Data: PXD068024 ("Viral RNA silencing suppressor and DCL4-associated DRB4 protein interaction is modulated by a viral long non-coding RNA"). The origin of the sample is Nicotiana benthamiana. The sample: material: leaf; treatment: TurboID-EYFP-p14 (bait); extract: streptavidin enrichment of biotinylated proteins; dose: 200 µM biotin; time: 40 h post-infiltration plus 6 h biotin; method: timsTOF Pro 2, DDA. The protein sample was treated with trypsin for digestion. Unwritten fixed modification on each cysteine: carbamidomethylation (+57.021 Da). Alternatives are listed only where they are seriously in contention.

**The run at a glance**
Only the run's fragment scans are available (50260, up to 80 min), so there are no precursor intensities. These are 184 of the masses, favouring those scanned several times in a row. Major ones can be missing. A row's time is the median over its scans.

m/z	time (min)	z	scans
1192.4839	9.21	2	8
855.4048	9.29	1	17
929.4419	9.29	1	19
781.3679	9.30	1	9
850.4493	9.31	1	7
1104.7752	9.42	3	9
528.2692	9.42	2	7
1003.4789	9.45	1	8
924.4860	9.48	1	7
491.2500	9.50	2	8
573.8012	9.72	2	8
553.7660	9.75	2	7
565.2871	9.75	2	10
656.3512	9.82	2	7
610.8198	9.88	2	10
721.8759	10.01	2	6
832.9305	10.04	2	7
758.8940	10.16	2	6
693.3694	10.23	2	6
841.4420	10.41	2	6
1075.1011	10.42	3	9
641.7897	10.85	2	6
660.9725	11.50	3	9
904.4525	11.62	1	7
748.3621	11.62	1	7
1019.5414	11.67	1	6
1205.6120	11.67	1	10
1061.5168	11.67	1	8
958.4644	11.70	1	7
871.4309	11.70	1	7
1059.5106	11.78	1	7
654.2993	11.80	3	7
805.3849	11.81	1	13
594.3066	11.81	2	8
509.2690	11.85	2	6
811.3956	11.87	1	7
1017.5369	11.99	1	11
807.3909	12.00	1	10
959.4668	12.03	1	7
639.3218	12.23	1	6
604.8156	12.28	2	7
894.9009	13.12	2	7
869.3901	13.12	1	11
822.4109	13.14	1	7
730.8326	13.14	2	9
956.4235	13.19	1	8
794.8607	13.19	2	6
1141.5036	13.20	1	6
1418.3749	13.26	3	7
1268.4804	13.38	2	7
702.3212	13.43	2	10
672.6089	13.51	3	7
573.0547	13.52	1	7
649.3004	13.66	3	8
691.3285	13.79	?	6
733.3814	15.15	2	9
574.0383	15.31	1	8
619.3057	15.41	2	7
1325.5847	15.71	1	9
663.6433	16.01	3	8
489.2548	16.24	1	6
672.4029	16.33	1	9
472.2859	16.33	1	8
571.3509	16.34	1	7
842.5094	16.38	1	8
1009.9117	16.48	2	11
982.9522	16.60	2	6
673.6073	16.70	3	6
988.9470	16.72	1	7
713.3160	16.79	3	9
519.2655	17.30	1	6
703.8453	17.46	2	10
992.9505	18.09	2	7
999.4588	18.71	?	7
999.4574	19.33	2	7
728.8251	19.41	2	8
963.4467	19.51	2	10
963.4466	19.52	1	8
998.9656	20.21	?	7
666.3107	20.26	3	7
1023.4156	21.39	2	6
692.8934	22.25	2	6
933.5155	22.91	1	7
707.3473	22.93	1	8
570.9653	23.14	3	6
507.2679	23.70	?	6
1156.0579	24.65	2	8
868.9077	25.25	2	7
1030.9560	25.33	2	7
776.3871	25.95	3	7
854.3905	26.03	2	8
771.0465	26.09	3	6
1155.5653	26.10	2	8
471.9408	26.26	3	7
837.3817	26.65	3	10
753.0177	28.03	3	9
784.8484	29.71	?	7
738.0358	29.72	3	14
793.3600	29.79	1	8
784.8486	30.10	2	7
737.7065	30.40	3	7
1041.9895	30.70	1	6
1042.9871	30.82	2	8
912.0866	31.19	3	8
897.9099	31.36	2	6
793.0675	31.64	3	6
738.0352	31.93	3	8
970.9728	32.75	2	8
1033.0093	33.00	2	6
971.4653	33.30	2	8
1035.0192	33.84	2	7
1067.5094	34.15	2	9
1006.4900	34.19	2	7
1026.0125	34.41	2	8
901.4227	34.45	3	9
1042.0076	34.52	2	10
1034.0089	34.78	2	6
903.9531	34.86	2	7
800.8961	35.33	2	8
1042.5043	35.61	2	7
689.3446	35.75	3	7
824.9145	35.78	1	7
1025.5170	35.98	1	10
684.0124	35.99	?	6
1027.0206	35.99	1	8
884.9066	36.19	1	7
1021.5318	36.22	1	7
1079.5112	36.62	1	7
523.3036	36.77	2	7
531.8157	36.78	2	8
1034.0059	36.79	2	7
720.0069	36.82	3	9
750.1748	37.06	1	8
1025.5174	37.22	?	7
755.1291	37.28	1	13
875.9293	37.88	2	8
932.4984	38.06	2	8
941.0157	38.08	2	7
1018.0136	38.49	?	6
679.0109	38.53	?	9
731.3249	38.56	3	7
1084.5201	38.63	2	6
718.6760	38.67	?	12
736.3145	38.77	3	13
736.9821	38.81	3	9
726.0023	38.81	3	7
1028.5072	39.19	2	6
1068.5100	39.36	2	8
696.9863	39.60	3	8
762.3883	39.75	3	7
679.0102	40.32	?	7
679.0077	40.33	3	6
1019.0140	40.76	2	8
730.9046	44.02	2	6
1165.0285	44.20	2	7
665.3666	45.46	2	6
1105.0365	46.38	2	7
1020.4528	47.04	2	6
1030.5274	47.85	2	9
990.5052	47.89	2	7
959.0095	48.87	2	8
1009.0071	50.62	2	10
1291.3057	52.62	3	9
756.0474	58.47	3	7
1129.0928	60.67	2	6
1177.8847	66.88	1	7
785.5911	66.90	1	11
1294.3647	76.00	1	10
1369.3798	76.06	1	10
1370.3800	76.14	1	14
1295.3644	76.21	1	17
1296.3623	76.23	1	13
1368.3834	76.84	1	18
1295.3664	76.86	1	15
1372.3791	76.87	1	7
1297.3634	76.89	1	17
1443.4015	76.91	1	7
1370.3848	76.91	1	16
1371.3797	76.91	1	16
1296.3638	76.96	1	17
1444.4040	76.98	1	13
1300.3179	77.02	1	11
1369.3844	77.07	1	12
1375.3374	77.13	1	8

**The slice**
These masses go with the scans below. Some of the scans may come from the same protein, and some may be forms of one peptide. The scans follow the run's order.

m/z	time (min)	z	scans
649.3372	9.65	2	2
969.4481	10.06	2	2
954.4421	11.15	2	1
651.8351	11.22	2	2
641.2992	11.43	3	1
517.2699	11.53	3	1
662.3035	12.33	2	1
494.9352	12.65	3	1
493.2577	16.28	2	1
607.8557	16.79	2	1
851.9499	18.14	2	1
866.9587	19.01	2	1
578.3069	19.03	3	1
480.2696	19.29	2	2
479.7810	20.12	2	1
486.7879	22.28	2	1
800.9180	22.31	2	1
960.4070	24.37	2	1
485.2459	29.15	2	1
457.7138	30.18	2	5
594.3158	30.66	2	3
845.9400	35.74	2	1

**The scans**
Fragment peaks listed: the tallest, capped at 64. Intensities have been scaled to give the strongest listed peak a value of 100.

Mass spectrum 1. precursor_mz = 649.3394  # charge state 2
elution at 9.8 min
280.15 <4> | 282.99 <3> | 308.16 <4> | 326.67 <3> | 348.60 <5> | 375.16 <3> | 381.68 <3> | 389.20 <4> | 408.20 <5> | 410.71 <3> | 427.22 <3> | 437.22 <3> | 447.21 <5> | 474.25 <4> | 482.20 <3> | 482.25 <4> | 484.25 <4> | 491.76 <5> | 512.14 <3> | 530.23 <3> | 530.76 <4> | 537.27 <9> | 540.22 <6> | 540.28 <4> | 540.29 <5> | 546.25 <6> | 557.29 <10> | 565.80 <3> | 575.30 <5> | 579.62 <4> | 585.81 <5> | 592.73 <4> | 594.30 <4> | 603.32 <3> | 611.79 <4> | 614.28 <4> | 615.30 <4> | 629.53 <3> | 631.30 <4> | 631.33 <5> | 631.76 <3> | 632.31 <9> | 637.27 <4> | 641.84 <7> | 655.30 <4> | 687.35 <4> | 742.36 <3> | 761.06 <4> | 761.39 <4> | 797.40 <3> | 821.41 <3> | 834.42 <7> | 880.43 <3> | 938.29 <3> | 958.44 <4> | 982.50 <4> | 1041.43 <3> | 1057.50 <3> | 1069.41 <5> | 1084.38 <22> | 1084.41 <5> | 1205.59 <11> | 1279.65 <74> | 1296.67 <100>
Candidate sequences: no confident match

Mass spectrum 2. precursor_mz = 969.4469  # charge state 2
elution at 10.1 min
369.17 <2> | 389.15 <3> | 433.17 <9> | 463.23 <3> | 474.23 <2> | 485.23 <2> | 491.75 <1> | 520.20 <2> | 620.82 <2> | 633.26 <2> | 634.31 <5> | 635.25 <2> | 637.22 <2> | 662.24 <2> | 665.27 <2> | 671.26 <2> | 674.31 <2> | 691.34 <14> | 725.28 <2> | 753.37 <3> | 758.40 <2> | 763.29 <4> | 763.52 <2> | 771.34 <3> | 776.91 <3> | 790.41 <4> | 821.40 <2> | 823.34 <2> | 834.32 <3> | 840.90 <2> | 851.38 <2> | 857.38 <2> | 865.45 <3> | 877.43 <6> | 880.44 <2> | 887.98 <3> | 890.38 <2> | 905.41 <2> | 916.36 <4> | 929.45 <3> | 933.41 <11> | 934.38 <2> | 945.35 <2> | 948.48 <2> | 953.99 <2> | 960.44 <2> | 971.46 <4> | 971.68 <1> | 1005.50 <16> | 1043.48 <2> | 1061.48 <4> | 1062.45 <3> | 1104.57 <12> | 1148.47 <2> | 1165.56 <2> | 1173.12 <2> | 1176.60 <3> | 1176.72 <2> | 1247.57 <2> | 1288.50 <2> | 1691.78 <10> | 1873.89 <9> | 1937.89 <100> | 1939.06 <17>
Candidate sequences: {"M[+15.9949]VGESNEAVGASVGGGTSGQK": 0.99}
From: ATP-dependent Clp protease ATP-binding subunit clpA homolog CD4B, chloroplastic-like (LOC104220376, A0A1U7W5K1, Nicotiana sylvestris)
Peak assignments:
| m/z | ion |
|---|---|
| 369.17 | b4-CH4SO |
| 433.17 | b4 |
| 520.20 | b5 |
| 634.31 | y7 |
| 674.31 | y8-NH3 |
| 691.34 | y8 |
| 753.37 | y17^2+ |
| 763.29 | b7 |
| 790.41 | y9 |
| 834.32 | b8 |
| 877.43 | y10 |
| 916.36 | b9-NH3 |
| 933.41 | b9 |
| 948.48 | y11 |
| 960.44 | prec-H2O^2+ |
| 1005.50 | y12 |
| 1061.48 | b11 |
| 1104.57 | y13 |
| 1148.47 | b12 |
| 1247.57 | b13 |
| 1691.78 | y19 |
| 1937.89 | prec |

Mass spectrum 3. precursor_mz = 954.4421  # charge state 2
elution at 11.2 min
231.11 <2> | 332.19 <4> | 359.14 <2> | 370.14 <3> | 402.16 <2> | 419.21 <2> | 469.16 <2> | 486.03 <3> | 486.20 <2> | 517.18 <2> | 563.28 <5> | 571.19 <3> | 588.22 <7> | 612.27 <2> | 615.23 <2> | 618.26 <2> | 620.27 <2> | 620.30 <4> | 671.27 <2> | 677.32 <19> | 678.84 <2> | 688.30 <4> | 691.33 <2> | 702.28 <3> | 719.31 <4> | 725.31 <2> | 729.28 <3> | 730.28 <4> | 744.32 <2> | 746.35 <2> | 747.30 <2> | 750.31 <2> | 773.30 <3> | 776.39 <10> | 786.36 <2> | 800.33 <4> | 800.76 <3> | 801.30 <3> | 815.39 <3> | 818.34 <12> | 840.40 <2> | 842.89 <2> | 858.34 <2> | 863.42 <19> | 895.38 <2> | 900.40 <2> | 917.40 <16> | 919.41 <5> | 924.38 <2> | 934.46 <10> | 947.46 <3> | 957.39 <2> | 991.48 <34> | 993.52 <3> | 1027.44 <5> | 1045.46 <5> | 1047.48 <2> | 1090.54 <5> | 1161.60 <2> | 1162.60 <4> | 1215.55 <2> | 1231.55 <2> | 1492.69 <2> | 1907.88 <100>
Candidate sequences: {"MVGESNEAVGASVGGGSSGQK": 0.99}
From: a variant or close relative of ATP-dependent Clp protease ATP-binding subunit clpA homolog CD4B, chloroplastic-like (LOC104220376, A0A1U7W5K1, Nicotiana sylvestris)
Peak assignments:
| m/z | ion |
|---|---|
| 231.11 | b2 |
| 332.19 | y3 |
| 402.16 | int(SNEA) |
| 486.20 | b5-H2O |
| 563.28 | y6 |
| 618.26 | b6 |
| 620.30 | y7 |
| 677.32 | y8 |
| 729.28 | b7-H2O |
| 730.28 | b7-NH3 |
| 746.35 | y17^2+ |
| 747.30 | b7 |
| 776.39 | y9 |
| 800.33 | b8-H2O |
| 801.30 | b8-NH3 |
| 818.34 | b8 |
| 863.42 | y10 |
| 917.40 | b9 |
| 934.46 | y11 |
| 957.39 | b10-NH3 |
| 991.48 | y12 |
| 1027.44 | b11-H2O |
| 1045.46 | b11 |
| 1090.54 | y13 |
| 1161.60 | y14 |
| 1231.55 | b13 |

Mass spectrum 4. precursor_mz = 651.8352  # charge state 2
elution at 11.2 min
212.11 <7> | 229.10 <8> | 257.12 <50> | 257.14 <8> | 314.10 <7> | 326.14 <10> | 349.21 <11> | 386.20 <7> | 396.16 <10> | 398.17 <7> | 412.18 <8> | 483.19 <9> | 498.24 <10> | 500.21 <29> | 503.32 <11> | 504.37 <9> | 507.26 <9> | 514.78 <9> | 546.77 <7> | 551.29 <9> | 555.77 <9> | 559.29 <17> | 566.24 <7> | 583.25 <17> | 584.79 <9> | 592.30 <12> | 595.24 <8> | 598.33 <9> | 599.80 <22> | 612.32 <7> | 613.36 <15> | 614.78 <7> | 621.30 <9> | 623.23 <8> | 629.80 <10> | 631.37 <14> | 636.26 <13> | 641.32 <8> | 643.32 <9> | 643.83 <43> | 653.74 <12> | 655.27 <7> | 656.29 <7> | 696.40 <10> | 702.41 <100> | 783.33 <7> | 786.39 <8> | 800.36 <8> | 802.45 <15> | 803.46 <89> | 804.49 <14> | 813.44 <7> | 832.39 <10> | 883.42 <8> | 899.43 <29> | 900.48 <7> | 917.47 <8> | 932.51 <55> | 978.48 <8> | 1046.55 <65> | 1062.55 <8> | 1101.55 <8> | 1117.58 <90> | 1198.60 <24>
Candidate sequences: {"NAANETAQVSIGK": 0.99}
From: Eukaryotic translation initiation factor 4E-1 (eIF4E, A0A075QQ08, Nicotiana tabacum)
Peak assignments:
| m/z | ion |
|---|---|
| 257.12 | b3 |
| 483.19 | b5-NH3 |
| 500.21 | b5 |
| 503.32 | y5 |
| 514.78 | y10-H2O^2+ |
| 559.29 | y11^2+ |
| 583.25 | b6-H2O |
| 613.36 | y6-H2O |
| 631.37 | y6 |
| 643.32 | prec-NH3^2+ |
| 655.27 | b7-NH3 |
| 702.41 | y7 |
| 783.33 | b8-NH3 |
| 800.36 | b8 |
| 803.46 | y8 |
| 899.43 | b9 |
| 932.51 | y9 |
| 1046.55 | y10 |
| 1117.58 | y11 |

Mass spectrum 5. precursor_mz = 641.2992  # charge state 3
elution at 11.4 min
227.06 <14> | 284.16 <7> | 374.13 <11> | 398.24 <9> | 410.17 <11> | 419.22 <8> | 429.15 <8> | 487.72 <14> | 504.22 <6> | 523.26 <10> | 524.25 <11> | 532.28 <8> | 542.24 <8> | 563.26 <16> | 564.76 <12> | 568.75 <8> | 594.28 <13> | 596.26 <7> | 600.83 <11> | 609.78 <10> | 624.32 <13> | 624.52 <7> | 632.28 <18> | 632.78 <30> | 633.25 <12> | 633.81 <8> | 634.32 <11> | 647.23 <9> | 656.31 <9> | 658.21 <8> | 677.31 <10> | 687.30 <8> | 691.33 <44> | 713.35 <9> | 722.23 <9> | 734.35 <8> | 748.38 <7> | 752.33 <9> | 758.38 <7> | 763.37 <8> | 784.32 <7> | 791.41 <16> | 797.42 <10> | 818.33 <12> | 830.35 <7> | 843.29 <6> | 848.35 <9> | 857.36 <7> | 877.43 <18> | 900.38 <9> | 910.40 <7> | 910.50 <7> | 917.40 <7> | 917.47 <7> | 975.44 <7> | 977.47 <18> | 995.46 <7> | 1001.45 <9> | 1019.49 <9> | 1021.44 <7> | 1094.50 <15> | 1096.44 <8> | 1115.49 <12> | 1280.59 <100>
Relative to scan 2, this peptide measures about 16.00 Da lighter. The peaks in common include that scan's y8 and y10. Shifted by that mass: that scan's b8 to 818.33, b9 to 917.40.
Candidate sequences: {"MVGESNEAVGASVGGGTSGQK": 0.90}
From: ATP-dependent Clp protease ATP-binding subunit clpA homolog CD4B, chloroplastic-like (LOC104220376, A0A1U7W5K1, Nicotiana sylvestris)
Peak assignments:
| m/z | ion |
|---|---|
| 419.22 | y4 |
| 504.22 | b5 |
| 634.32 | y7 |
| 691.33 | y8 |
| 818.33 | b8 |
| 877.43 | y10 |
| 900.38 | b9-NH3 |
| 917.40 | b9 |
| 1115.49 | b12-NH3 |

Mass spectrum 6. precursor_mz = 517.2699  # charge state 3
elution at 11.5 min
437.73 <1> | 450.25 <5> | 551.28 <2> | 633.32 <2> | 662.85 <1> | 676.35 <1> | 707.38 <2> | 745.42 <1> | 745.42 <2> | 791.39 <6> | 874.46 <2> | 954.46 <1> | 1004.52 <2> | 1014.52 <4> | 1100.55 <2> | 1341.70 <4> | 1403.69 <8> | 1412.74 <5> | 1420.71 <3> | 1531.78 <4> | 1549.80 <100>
Candidate sequences: {"HAQLPEEARELEK": 0.99}
From: ATP-dependent Clp protease ATP-binding subunit clpA homolog CD4B, chloroplastic-like (LOC104220376, A0A1U7W5K1, Nicotiana sylvestris)
Peak assignments:
| m/z | ion |
|---|---|
| 437.73 | y7^2+ |
| 450.25 | b4 |
| 662.85 | y11-NH3^2+ |
| 676.35 | b6 |
| 745.42 | y6 |
| 874.46 | y7 |
| 1014.52 | b9-H2O |
| 1100.55 | y9 |
| 1341.70 | y11 |
| 1403.69 | b12 |
| 1412.74 | y12 |
| 1549.80 | prec |

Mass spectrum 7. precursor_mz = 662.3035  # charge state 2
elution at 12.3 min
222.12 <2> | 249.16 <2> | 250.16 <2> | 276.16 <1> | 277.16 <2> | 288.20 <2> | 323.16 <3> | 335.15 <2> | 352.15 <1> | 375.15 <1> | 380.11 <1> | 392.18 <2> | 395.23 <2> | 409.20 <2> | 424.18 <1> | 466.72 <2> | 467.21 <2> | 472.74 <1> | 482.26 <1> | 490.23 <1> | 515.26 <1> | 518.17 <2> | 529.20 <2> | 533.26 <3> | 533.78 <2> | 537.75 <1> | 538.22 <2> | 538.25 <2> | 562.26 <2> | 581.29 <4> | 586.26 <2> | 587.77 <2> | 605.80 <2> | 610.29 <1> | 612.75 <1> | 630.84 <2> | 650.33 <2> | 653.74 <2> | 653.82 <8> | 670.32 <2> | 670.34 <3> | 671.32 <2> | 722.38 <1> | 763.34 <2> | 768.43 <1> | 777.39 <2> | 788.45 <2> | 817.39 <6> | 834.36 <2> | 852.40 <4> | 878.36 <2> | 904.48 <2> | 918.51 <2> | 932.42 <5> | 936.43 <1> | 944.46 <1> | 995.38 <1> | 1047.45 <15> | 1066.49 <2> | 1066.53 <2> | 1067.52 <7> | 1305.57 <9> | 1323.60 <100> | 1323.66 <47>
Candidate sequences: {"YLDDFHEQTR": 0.90}
From: Uncharacterized protein LOC104218248 (LOC104218248, A0A1U7VFZ6, Nicotiana sylvestris)
Peak assignments:
| m/z | ion |
|---|---|
| 249.16 | a2 |
| 276.16 | y2 |
| 277.16 | b2 |
| 392.18 | b3 |
| 409.20 | y6^2+ |
| 466.72 | y7^2+ |
| 515.26 | y4-H2O |
| 533.26 | y4 |
| 670.32 | y5 |
| 817.39 | y6 |
| 932.42 | y7 |
| 1047.45 | y8 |
| 1323.60 | prec |

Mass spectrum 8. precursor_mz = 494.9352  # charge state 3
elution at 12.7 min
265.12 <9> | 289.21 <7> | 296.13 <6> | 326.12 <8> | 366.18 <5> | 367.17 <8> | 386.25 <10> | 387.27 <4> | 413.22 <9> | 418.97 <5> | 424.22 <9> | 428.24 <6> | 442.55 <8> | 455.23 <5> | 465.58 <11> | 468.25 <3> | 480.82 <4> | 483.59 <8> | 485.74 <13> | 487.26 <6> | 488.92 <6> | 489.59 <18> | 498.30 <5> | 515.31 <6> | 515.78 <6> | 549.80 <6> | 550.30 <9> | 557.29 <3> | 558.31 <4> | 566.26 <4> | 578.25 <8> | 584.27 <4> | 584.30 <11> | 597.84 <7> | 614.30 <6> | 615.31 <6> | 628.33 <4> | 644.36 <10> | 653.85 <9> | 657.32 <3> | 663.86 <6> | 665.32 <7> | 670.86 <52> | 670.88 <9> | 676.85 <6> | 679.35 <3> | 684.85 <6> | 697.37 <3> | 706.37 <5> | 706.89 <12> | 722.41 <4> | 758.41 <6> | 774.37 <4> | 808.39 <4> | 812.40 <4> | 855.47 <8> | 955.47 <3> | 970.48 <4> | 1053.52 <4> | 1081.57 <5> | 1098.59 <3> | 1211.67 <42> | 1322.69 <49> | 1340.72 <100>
Candidate sequences: {"AAELKDPNEQVLR": 0.99}
From: Protein NEDD1 isoform X1 (LOC104244053, A0A1U7Y6T8, Nicotiana sylvestris)
Peak assignments:
| m/z | ion |
|---|---|
| 387.27 | y3 |
| 428.24 | y7^2+ |
| 498.30 | y4-NH3 |
| 549.80 | y9^2+ |
| 628.33 | b6 |
| 644.36 | y5 |
| 670.86 | y11^2+ |
| 697.37 | y12-H2O^2+ |
| 706.37 | y12^2+ |
| 758.41 | y6 |
| 855.47 | y7 |
| 970.48 | y8 |
| 1081.57 | y9-NH3 |
| 1098.59 | y9 |
| 1211.67 | y10 |
| 1322.69 | y11-H2O |
| 1340.72 | y11 |

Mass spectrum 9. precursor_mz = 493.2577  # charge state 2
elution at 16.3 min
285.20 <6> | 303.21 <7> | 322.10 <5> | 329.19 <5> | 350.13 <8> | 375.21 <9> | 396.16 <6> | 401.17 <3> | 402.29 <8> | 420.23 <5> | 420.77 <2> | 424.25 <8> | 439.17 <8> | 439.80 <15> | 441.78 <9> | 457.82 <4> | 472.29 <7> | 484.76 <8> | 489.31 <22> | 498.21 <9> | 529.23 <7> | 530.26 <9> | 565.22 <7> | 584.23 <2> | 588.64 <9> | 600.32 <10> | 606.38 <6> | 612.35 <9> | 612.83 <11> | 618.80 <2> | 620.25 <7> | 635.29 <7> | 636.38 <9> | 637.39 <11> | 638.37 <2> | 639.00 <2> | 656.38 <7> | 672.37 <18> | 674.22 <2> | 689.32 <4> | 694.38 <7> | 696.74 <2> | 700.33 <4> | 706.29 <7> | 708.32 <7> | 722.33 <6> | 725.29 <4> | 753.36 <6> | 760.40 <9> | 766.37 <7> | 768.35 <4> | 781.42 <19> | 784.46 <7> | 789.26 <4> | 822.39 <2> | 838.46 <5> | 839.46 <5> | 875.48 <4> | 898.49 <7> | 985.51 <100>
Candidate sequences: {"SDFFSVKR": 0.99}
From: 4-hydroxyphenylpyruvate dioxygenase (LOC104220829, A0A1U7VUP9, Nicotiana sylvestris)
Peak assignments:
| m/z | ion |
|---|---|
| 303.21 | y2 |
| 350.13 | b3 |
| 402.29 | y3 |
| 472.29 | y4-NH3 |
| 484.76 | prec-NH3^2+ |
| 489.31 | y4 |
| 584.23 | b5 |
| 636.38 | y5 |
| 898.49 | y7 |
| 985.51 | prec |

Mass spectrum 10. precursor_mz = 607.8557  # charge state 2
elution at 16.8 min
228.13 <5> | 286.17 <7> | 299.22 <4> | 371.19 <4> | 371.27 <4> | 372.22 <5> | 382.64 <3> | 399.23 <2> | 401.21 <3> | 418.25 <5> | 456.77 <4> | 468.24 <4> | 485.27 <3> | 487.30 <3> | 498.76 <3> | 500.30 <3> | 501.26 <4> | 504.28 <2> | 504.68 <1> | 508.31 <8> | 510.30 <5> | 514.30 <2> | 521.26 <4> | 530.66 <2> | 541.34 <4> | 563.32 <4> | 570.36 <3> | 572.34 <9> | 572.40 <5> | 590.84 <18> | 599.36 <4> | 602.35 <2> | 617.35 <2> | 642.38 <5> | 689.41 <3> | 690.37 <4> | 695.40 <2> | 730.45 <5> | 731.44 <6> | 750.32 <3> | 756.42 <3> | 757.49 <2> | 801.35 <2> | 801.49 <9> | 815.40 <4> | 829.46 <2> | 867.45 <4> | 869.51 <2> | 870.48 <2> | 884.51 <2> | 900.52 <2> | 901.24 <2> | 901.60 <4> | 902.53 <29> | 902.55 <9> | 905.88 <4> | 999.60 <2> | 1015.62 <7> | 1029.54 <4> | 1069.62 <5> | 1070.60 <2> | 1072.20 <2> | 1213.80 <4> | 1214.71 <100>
Candidate sequences: {"AQITALIDKNK": 0.99}
From: a variant or close relative of ATP-dependent Clp protease ATP-binding subunit clpA homolog CD4B, chloroplastic-like (LOC104220376, A0A1U7W5K1, Nicotiana sylvestris)
Peak assignments:
| m/z | ion |
|---|---|
| 372.22 | y3-NH3 |
| 468.24 | b5-NH3 |
| 485.27 | b5 |
| 504.28 | y4 |
| 508.31 | y9^2+ |
| 572.34 | y10^2+ |
| 599.36 | prec-NH3^2+ |
| 617.35 | y5 |
| 730.45 | y6 |
| 801.49 | y7 |
| 884.51 | y8-H2O |
| 902.53 | y8 |
| 1015.62 | y9 |
| 1214.71 | prec |

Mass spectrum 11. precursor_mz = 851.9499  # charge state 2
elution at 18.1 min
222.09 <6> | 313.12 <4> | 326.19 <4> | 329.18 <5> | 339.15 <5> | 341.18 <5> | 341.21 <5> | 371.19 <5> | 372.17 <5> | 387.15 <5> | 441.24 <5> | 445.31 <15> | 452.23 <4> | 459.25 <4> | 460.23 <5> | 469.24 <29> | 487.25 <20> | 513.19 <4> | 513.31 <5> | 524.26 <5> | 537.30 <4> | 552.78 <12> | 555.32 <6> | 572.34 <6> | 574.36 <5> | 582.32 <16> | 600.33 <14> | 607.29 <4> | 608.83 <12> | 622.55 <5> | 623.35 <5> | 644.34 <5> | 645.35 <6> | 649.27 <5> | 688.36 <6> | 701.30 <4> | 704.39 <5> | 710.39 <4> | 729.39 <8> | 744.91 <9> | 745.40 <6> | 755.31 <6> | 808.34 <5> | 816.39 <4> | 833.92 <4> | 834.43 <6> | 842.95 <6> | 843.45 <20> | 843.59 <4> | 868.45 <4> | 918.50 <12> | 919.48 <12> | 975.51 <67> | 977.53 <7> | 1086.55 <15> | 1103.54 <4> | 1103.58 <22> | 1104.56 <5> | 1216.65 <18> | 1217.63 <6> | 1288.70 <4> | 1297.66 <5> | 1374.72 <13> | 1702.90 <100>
Candidate sequences: {"GSALSALQGTNEEIGKK": 0.99}
From: Elongation factor Tu (LOC104224984, A0A1U7W4S3, Nicotiana sylvestris)
Peak assignments:
| m/z | ion |
|---|---|
| 329.18 | b4 |
| 445.31 | y4 |
| 469.24 | b6-H2O |
| 487.25 | b6 |
| 572.34 | a7 |
| 574.36 | y5 |
| 582.32 | b7-H2O |
| 600.33 | b7 |
| 608.83 | y11^2+ |
| 644.34 | y12^2+ |
| 710.39 | b8-H2O |
| 842.95 | prec-H2O^2+ |
| 843.45 | prec-NH3^2+ |
| 868.45 | b10-H2O |
| 918.50 | y8 |
| 975.51 | y9 |
| 1086.55 | y10-NH3 |
| 1103.58 | y10 |
| 1216.65 | y11 |
| 1374.72 | y13 |
| 1702.90 | prec |

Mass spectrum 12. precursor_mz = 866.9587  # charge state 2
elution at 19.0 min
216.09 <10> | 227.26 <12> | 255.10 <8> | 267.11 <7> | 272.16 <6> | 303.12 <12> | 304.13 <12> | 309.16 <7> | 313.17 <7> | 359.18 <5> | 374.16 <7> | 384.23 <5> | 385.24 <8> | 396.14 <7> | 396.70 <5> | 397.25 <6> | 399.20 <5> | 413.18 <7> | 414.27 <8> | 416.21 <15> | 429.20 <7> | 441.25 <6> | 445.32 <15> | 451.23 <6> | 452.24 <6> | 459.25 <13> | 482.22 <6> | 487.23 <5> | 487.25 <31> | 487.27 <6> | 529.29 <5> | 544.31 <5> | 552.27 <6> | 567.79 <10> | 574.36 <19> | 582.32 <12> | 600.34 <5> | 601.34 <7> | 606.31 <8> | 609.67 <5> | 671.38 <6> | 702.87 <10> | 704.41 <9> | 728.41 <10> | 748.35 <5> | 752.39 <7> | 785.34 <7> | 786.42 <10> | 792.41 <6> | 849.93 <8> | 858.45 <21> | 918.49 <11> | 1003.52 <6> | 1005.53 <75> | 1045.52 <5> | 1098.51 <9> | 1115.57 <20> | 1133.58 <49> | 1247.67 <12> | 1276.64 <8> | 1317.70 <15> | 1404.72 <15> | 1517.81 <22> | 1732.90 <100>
Candidate sequences: {"GSALSALQSTNEEIGKK": 0.99}
From: a variant or close relative of Elongation factor Tu (LOC104224984, A0A1U7W4S3, Nicotiana sylvestris)
Peak assignments:
| m/z | ion |
|---|---|
| 385.24 | int(LSAL) |
| 416.21 | b5 |
| 429.20 | int(EEIG) |
| 445.32 | y4 |
| 451.23 | y8-NH3^2+ |
| 487.25 | b6 |
| 574.36 | y5 |
| 582.32 | b7-H2O |
| 600.34 | b7 |
| 702.87 | y13^2+ |
| 786.42 | y15-NH3^2+ |
| 858.45 | prec-NH3^2+ |
| 918.49 | y8 |
| 1005.53 | y9 |
| 1115.57 | y10-H2O |
| 1133.58 | y10 |
| 1317.70 | y12 |
| 1404.72 | y13 |
| 1517.81 | y14 |
| 1732.90 | prec |

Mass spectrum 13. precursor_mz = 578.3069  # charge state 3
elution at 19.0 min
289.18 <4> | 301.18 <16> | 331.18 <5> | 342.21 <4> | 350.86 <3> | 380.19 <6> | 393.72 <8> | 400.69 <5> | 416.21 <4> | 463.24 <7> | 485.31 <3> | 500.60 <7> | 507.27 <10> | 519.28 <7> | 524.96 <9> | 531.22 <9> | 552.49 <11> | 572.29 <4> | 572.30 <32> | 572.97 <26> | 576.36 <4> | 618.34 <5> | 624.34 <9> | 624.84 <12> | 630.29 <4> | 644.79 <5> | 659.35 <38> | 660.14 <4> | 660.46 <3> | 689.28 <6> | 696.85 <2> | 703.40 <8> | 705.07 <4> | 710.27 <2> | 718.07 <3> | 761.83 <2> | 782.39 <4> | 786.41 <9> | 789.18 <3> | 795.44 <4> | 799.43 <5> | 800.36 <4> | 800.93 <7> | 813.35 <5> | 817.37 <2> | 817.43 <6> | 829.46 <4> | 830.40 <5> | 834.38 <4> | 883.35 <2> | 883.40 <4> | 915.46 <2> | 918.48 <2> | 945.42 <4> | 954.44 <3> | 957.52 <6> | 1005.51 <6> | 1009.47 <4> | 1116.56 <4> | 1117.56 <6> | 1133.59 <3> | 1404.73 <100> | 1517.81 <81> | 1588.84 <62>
The same neutral mass as scan 12, at another charge and at about the same time. Shared peaks include scan 12's b5, y8, y9, y10, y13 and y14.
Candidate sequences: {"GSALSALQSTNEEIGKK": 0.99}
From: a variant or close relative of Elongation factor Tu (LOC104224984, A0A1U7W4S3, Nicotiana sylvestris)
Peak assignments:
| m/z | ion |
|---|---|
| 416.21 | b5 |
| 572.30 | prec-H2O^3+ |
| 659.35 | y12^2+ |
| 703.40 | y6 |
| 786.41 | y15-NH3^2+ |
| 799.43 | y7-H2O |
| 817.43 | y7 |
| 918.48 | y8 |
| 1005.51 | y9 |
| 1116.56 | y10-NH3 |
| 1133.59 | y10 |
| 1404.73 | y13 |
| 1517.81 | y14 |
| 1588.84 | y15 |

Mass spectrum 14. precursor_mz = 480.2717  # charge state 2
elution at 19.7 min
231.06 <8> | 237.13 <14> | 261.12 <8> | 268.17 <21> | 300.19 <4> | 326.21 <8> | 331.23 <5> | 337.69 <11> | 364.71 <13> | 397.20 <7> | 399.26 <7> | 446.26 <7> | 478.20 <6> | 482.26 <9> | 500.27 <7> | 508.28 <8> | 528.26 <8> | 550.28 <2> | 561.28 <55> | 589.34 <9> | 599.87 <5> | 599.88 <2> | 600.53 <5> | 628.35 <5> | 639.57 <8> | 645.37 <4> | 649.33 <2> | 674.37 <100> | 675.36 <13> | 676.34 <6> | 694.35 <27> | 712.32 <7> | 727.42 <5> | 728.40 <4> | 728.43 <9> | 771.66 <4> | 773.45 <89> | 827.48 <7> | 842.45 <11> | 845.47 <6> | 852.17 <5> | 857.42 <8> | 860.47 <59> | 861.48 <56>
Candidate sequences: {"VSVLN[+0.9840]DALK": 0.99}
From: Small ribosomal subunit protein uS8c (LOC104246267, A0A1U7YEG5, Nicotiana sylvestris)
Peak assignments:
| m/z | ion |
|---|---|
| 231.06 | int(N[+0.9840]D) |
| 268.17 | b3-H2O |
| 331.23 | y3 |
| 337.69 | y6^2+ |
| 399.26 | b4 |
| 446.26 | y4 |
| 561.28 | y5 |
| 674.37 | y6 |
| 773.45 | y7 |
| 842.45 | y8-H2O |
| 860.47 | y8 |

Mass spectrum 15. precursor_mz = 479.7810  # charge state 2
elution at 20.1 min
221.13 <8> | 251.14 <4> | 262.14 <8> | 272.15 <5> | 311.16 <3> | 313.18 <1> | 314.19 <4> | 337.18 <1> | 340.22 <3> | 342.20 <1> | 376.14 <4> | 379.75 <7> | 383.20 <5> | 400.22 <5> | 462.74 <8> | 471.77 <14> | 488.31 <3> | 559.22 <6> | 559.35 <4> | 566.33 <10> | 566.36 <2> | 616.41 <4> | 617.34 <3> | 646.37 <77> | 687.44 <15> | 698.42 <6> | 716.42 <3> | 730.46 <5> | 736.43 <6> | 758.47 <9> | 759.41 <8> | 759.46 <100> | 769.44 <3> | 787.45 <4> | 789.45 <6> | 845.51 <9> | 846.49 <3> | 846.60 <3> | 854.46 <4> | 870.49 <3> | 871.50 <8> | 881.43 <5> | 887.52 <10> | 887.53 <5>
Candidate sequences: {"AQISALIDK": 0.99}
From: ATP-dependent Clp protease ATP-binding subunit clpA homolog CD4B, chloroplastic-like (LOC104220376, A0A1U7W5K1, Nicotiana sylvestris)
Peak assignments:
| m/z | ion |
|---|---|
| 262.14 | y2 |
| 313.18 | b3 |
| 383.20 | b4-NH3 |
| 400.22 | b4 |
| 488.31 | y4 |
| 559.35 | y5 |
| 566.33 | b6-H2O |
| 646.37 | y6 |
| 759.46 | y7 |
| 870.49 | y8-NH3 |
| 887.52 | y8 |

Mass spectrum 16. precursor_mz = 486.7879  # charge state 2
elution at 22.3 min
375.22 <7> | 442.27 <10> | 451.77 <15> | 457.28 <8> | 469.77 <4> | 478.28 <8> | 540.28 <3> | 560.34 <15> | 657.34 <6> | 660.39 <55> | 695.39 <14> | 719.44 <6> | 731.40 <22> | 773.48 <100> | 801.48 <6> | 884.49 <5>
Compared with scan 10, the neutral mass is about 242.14 Da lighter. Moved by the same mass: scan 10's y5 to 375.22 (y3 here), y8 to 660.39 (y6 here), y9 to 773.48 (y7 here).
Candidate sequences: {"AQITALIDK": 0.90}
From: a variant or close relative of ATP-dependent Clp protease ATP-binding subunit clpA homolog CD4B, chloroplastic-like (LOC104220376, A0A1U7W5K1, Nicotiana sylvestris)
Peak assignments:
| m/z | ion |
|---|---|
| 375.22 | y3 |
| 442.27 | y8-H2O^2+ |
| 478.28 | prec-NH3^2+ |
| 660.39 | y6 |
| 773.48 | y7 |
| 884.49 | y8-NH3 |

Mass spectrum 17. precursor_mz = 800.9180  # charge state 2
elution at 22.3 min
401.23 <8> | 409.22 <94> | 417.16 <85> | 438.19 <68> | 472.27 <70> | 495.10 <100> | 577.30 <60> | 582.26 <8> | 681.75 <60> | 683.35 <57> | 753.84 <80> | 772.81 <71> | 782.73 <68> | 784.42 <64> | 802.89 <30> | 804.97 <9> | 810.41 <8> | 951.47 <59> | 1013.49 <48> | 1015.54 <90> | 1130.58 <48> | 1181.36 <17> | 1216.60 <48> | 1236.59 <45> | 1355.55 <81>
Candidate sequences: not identified

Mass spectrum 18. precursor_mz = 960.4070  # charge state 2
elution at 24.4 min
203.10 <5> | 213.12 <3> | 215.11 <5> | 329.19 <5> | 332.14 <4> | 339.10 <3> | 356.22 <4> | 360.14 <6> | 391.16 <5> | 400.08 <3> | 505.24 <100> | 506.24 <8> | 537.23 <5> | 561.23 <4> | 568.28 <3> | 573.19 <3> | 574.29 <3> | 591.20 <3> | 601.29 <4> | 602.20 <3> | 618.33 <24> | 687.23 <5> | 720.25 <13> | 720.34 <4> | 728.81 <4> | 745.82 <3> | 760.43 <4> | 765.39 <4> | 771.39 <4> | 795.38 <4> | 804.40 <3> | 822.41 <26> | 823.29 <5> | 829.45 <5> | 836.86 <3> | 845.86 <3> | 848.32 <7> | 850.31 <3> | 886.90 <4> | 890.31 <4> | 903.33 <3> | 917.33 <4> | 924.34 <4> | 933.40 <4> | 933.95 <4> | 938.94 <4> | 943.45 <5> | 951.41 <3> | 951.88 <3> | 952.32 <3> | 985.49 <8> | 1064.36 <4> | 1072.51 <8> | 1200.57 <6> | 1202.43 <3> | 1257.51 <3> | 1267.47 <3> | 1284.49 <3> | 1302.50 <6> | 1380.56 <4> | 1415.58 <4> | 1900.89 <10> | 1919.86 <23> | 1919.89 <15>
Candidate sequences: {"TEEACEQSYGFLPCTK": 0.99}
From: Uncharacterized protein LOC104218248 (LOC104218248, A0A1U7VFZ6, Nicotiana sylvestris)
Peak assignments:
| m/z | ion |
|---|---|
| 203.10 | a2 |
| 332.14 | a3 |
| 360.14 | b3 |
| 391.16 | y3-NH3 |
| 505.24 | y4 |
| 573.19 | b5-H2O |
| 591.20 | b5 |
| 618.33 | y5 |
| 720.25 | b6 |
| 765.39 | y6 |
| 804.40 | y7-H2O |
| 822.41 | y7 |
| 836.86 | y14-NH3^2+ |
| 848.32 | b7 |
| 917.33 | b8-H2O |
| 951.41 | prec-H2O^2+ |
| 951.88 | prec-NH3^2+ |
| 985.49 | y8 |
| 1072.51 | y9 |
| 1200.57 | y10 |
| 1284.49 | b11-H2O |
| 1302.50 | b11 |
| 1415.58 | b12 |

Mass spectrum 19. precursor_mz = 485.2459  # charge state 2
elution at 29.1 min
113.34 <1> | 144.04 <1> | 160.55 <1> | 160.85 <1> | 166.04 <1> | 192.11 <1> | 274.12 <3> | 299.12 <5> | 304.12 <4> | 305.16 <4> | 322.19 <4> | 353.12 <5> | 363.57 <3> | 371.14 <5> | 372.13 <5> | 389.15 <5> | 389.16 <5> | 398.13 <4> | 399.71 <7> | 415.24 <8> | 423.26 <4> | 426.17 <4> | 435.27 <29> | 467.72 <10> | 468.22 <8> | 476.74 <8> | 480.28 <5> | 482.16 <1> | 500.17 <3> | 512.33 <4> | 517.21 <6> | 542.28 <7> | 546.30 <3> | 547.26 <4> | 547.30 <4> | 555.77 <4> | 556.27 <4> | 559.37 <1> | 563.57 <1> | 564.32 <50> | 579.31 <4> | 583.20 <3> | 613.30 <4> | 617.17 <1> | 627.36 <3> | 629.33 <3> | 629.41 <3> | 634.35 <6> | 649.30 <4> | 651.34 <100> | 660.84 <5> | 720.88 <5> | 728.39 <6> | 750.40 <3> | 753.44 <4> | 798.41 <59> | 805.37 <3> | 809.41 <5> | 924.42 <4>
Candidate sequences: {"GNFSELFR": 0.99}
From: 4-hydroxyphenylpyruvate dioxygenase (LOC104220829, A0A1U7VUP9, Nicotiana sylvestris)
Peak assignments:
| m/z | ion |
|---|---|
| 305.16 | y2-NH3 |
| 322.19 | y2 |
| 389.15 | b4-NH3 |
| 399.71 | y6^2+ |
| 435.27 | y3 |
| 476.74 | prec-NH3^2+ |
| 517.21 | b5-H2O |
| 546.30 | y4-H2O |
| 564.32 | y4 |
| 651.34 | y5 |
| 798.41 | y6 |

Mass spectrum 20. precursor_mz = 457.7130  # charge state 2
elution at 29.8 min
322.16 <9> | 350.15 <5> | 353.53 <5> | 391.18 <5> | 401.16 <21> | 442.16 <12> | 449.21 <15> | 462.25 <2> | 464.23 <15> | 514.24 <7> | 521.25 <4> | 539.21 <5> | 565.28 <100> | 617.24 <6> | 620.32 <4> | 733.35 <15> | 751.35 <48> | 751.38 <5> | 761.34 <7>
Candidate sequences: {"YWGSM[+15.9949]VR": 0.90}
From: Uncharacterized protein LOC104238728 (LOC104238728, A0A1U7XPD5, Nicotiana sylvestris)
Peak assignments:
| m/z | ion |
|---|---|
| 350.15 | b2 |
| 565.28 | y5 |
| 733.35 | y6-H2O |
| 751.35 | y6 |

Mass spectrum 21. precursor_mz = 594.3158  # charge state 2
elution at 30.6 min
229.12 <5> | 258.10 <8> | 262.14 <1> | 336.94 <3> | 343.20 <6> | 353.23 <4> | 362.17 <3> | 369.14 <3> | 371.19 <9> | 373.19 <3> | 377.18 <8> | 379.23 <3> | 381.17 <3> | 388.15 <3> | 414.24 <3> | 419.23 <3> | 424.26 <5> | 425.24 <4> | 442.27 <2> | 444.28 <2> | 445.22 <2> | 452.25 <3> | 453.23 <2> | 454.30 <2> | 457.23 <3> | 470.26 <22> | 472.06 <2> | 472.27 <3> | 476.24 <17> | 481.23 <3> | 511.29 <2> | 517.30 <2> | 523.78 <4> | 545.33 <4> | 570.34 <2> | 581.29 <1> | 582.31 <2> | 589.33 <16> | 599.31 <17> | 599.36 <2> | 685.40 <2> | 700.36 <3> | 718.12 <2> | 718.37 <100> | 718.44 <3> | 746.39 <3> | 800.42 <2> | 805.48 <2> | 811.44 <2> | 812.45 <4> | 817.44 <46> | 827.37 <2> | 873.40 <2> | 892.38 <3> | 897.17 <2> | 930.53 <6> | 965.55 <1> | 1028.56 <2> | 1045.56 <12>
Candidate sequences: none found

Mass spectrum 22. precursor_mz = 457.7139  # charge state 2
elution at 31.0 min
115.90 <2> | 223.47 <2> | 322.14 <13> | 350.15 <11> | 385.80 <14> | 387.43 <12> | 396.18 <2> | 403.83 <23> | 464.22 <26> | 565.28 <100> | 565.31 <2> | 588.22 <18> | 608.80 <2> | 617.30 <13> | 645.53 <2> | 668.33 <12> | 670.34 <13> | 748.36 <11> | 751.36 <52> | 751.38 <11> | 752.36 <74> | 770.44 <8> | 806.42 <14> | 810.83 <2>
The same precursor as scan 20. Recurring here: that scan's b2, y5 and y6.
Candidate sequences: {"YWGSM[+15.9949]VR": 0.85, "something unlisted": 0.15}
From: Uncharacterized protein LOC104238728 (LOC104238728, A0A1U7XPD5, Nicotiana sylvestris)
Peak assignments:
| m/z | ion |
|---|---|
| 350.15 | b2 |
| 565.28 | y5 |
| 751.36 | y6 |

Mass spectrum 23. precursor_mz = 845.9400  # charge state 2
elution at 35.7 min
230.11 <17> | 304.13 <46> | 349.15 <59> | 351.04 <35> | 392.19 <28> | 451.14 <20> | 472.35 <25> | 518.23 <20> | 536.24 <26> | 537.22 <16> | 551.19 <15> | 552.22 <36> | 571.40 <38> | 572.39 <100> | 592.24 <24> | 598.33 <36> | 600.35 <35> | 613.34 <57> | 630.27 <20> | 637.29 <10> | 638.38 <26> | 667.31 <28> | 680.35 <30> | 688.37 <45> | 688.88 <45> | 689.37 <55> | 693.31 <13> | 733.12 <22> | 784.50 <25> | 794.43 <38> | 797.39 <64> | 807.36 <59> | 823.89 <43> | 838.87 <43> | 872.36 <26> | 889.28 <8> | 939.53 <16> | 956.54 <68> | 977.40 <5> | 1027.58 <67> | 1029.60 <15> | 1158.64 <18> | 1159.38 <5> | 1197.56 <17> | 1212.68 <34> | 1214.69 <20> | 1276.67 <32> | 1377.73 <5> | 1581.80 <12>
Candidate sequences: {"SLDYGQAGDNVGLLLR": 0.90}
From: a variant or close relative of Elongation factor Tu (LOC104224984, A0A1U7W4S3, Nicotiana sylvestris)
Peak assignments:
| m/z | ion |
|---|---|
| 518.23 | b5-H2O |
| 536.24 | b5 |
| 571.40 | y5 |
| 598.33 | y12-NH3^2+ |
| 688.37 | y13^2+ |
| 688.88 | y13^2+ iso1 |
| 784.50 | y7 |
| 939.53 | y9-NH3 |
| 956.54 | y9 |
| 1027.58 | y10 |
| 1212.68 | y12 |

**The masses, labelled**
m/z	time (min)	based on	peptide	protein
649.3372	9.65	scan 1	unlabelled	-
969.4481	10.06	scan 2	M[+15.9949]VGESNEAVGASVGGGTSGQK	ATP-dependent Clp protease ATP-binding subunit clpA homolog CD4B, chloroplastic-like (A0A1U7W5K1)
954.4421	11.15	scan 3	MVGESNEAVGASVGGGSSGQK	a variant or close relative of ATP-dependent Clp protease ATP-binding subunit clpA homolog CD4B, chloroplastic-like (A0A1U7W5K1)
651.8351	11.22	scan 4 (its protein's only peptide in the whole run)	NAANETAQVSIGK	eIF4E (rests on one peptide)
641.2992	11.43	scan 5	MVGESNEAVGASVGGGTSGQK	ATP-dependent Clp protease ATP-binding subunit clpA homolog CD4B, chloroplastic-like (A0A1U7W5K1)
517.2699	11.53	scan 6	HAQLPEEARELEK	ATP-dependent Clp protease ATP-binding subunit clpA homolog CD4B, chloroplastic-like (A0A1U7W5K1)
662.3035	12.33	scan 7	YLDDFHEQTR	Uncharacterized protein LOC104218248 (A0A1U7VFZ6)
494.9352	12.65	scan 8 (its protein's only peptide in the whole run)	AAELKDPNEQVLR	Protein NEDD1 isoform X1 (A0A1U7Y6T8) (rests on one peptide)
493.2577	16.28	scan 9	SDFFSVKR	4-hydroxyphenylpyruvate dioxygenase (A0A1U7VUP9)
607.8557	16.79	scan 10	AQITALIDKNK	a variant or close relative of ATP-dependent Clp protease ATP-binding subunit clpA homolog CD4B, chloroplastic-like (A0A1U7W5K1)
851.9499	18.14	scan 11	GSALSALQGTNEEIGKK	Elongation factor Tu (A0A1U7W4S3)
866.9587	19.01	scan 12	GSALSALQSTNEEIGKK	a variant or close relative of Elongation factor Tu (A0A1U7W4S3)
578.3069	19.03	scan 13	GSALSALQSTNEEIGKK	a variant or close relative of Elongation factor Tu (A0A1U7W4S3)
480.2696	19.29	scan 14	VSVLN[+0.9840]DALK	Small ribosomal subunit protein uS8c (A0A1U7YEG5)
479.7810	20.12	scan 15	AQISALIDK	ATP-dependent Clp protease ATP-binding subunit clpA homolog CD4B, chloroplastic-like (A0A1U7W5K1)
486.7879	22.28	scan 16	AQITALIDK	a variant or close relative of ATP-dependent Clp protease ATP-binding subunit clpA homolog CD4B, chloroplastic-like (A0A1U7W5K1)
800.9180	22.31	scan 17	unlabelled	-
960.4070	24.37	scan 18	TEEACEQSYGFLPCTK	Uncharacterized protein LOC104218248 (A0A1U7VFZ6)
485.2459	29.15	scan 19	GNFSELFR	4-hydroxyphenylpyruvate dioxygenase (A0A1U7VUP9)
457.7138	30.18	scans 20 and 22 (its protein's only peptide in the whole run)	YWGSM[+15.9949]VR	Uncharacterized protein LOC104238728 (A0A1U7XPD5) (rests on one peptide)
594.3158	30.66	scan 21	unlabelled	-
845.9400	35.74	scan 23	SLDYGQAGDNVGLLLR	a variant or close relative of Elongation factor Tu (A0A1U7W4S3)

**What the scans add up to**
- Scans 2, 3, 5, 6, 10, 15 and 16: 6 peptides of ATP-dependent Clp protease ATP-binding subunit clpA homolog CD4B, chloroplastic-like (LOC104220376, A0A1U7W5K1, Nicotiana sylvestris) or of its close relatives.
- Scans 7 and 18: 2 peptides of Uncharacterized protein LOC104218248 (LOC104218248, A0A1U7VFZ6, Nicotiana sylvestris). These scans cover residues 55-70 and 385-394 of its 574 residues.
- Scans 9 and 19: 2 peptides of 4-hydroxyphenylpyruvate dioxygenase (LOC104220829, A0A1U7VUP9, Nicotiana sylvestris). These scans cover residues 40-47 and 420-427 of its 447 residues.
- Scans 11, 12, 13 and 23: 3 peptides of Elongation factor Tu (LOC104224984, A0A1U7W4S3, Nicotiana sylvestris) or of its close relatives.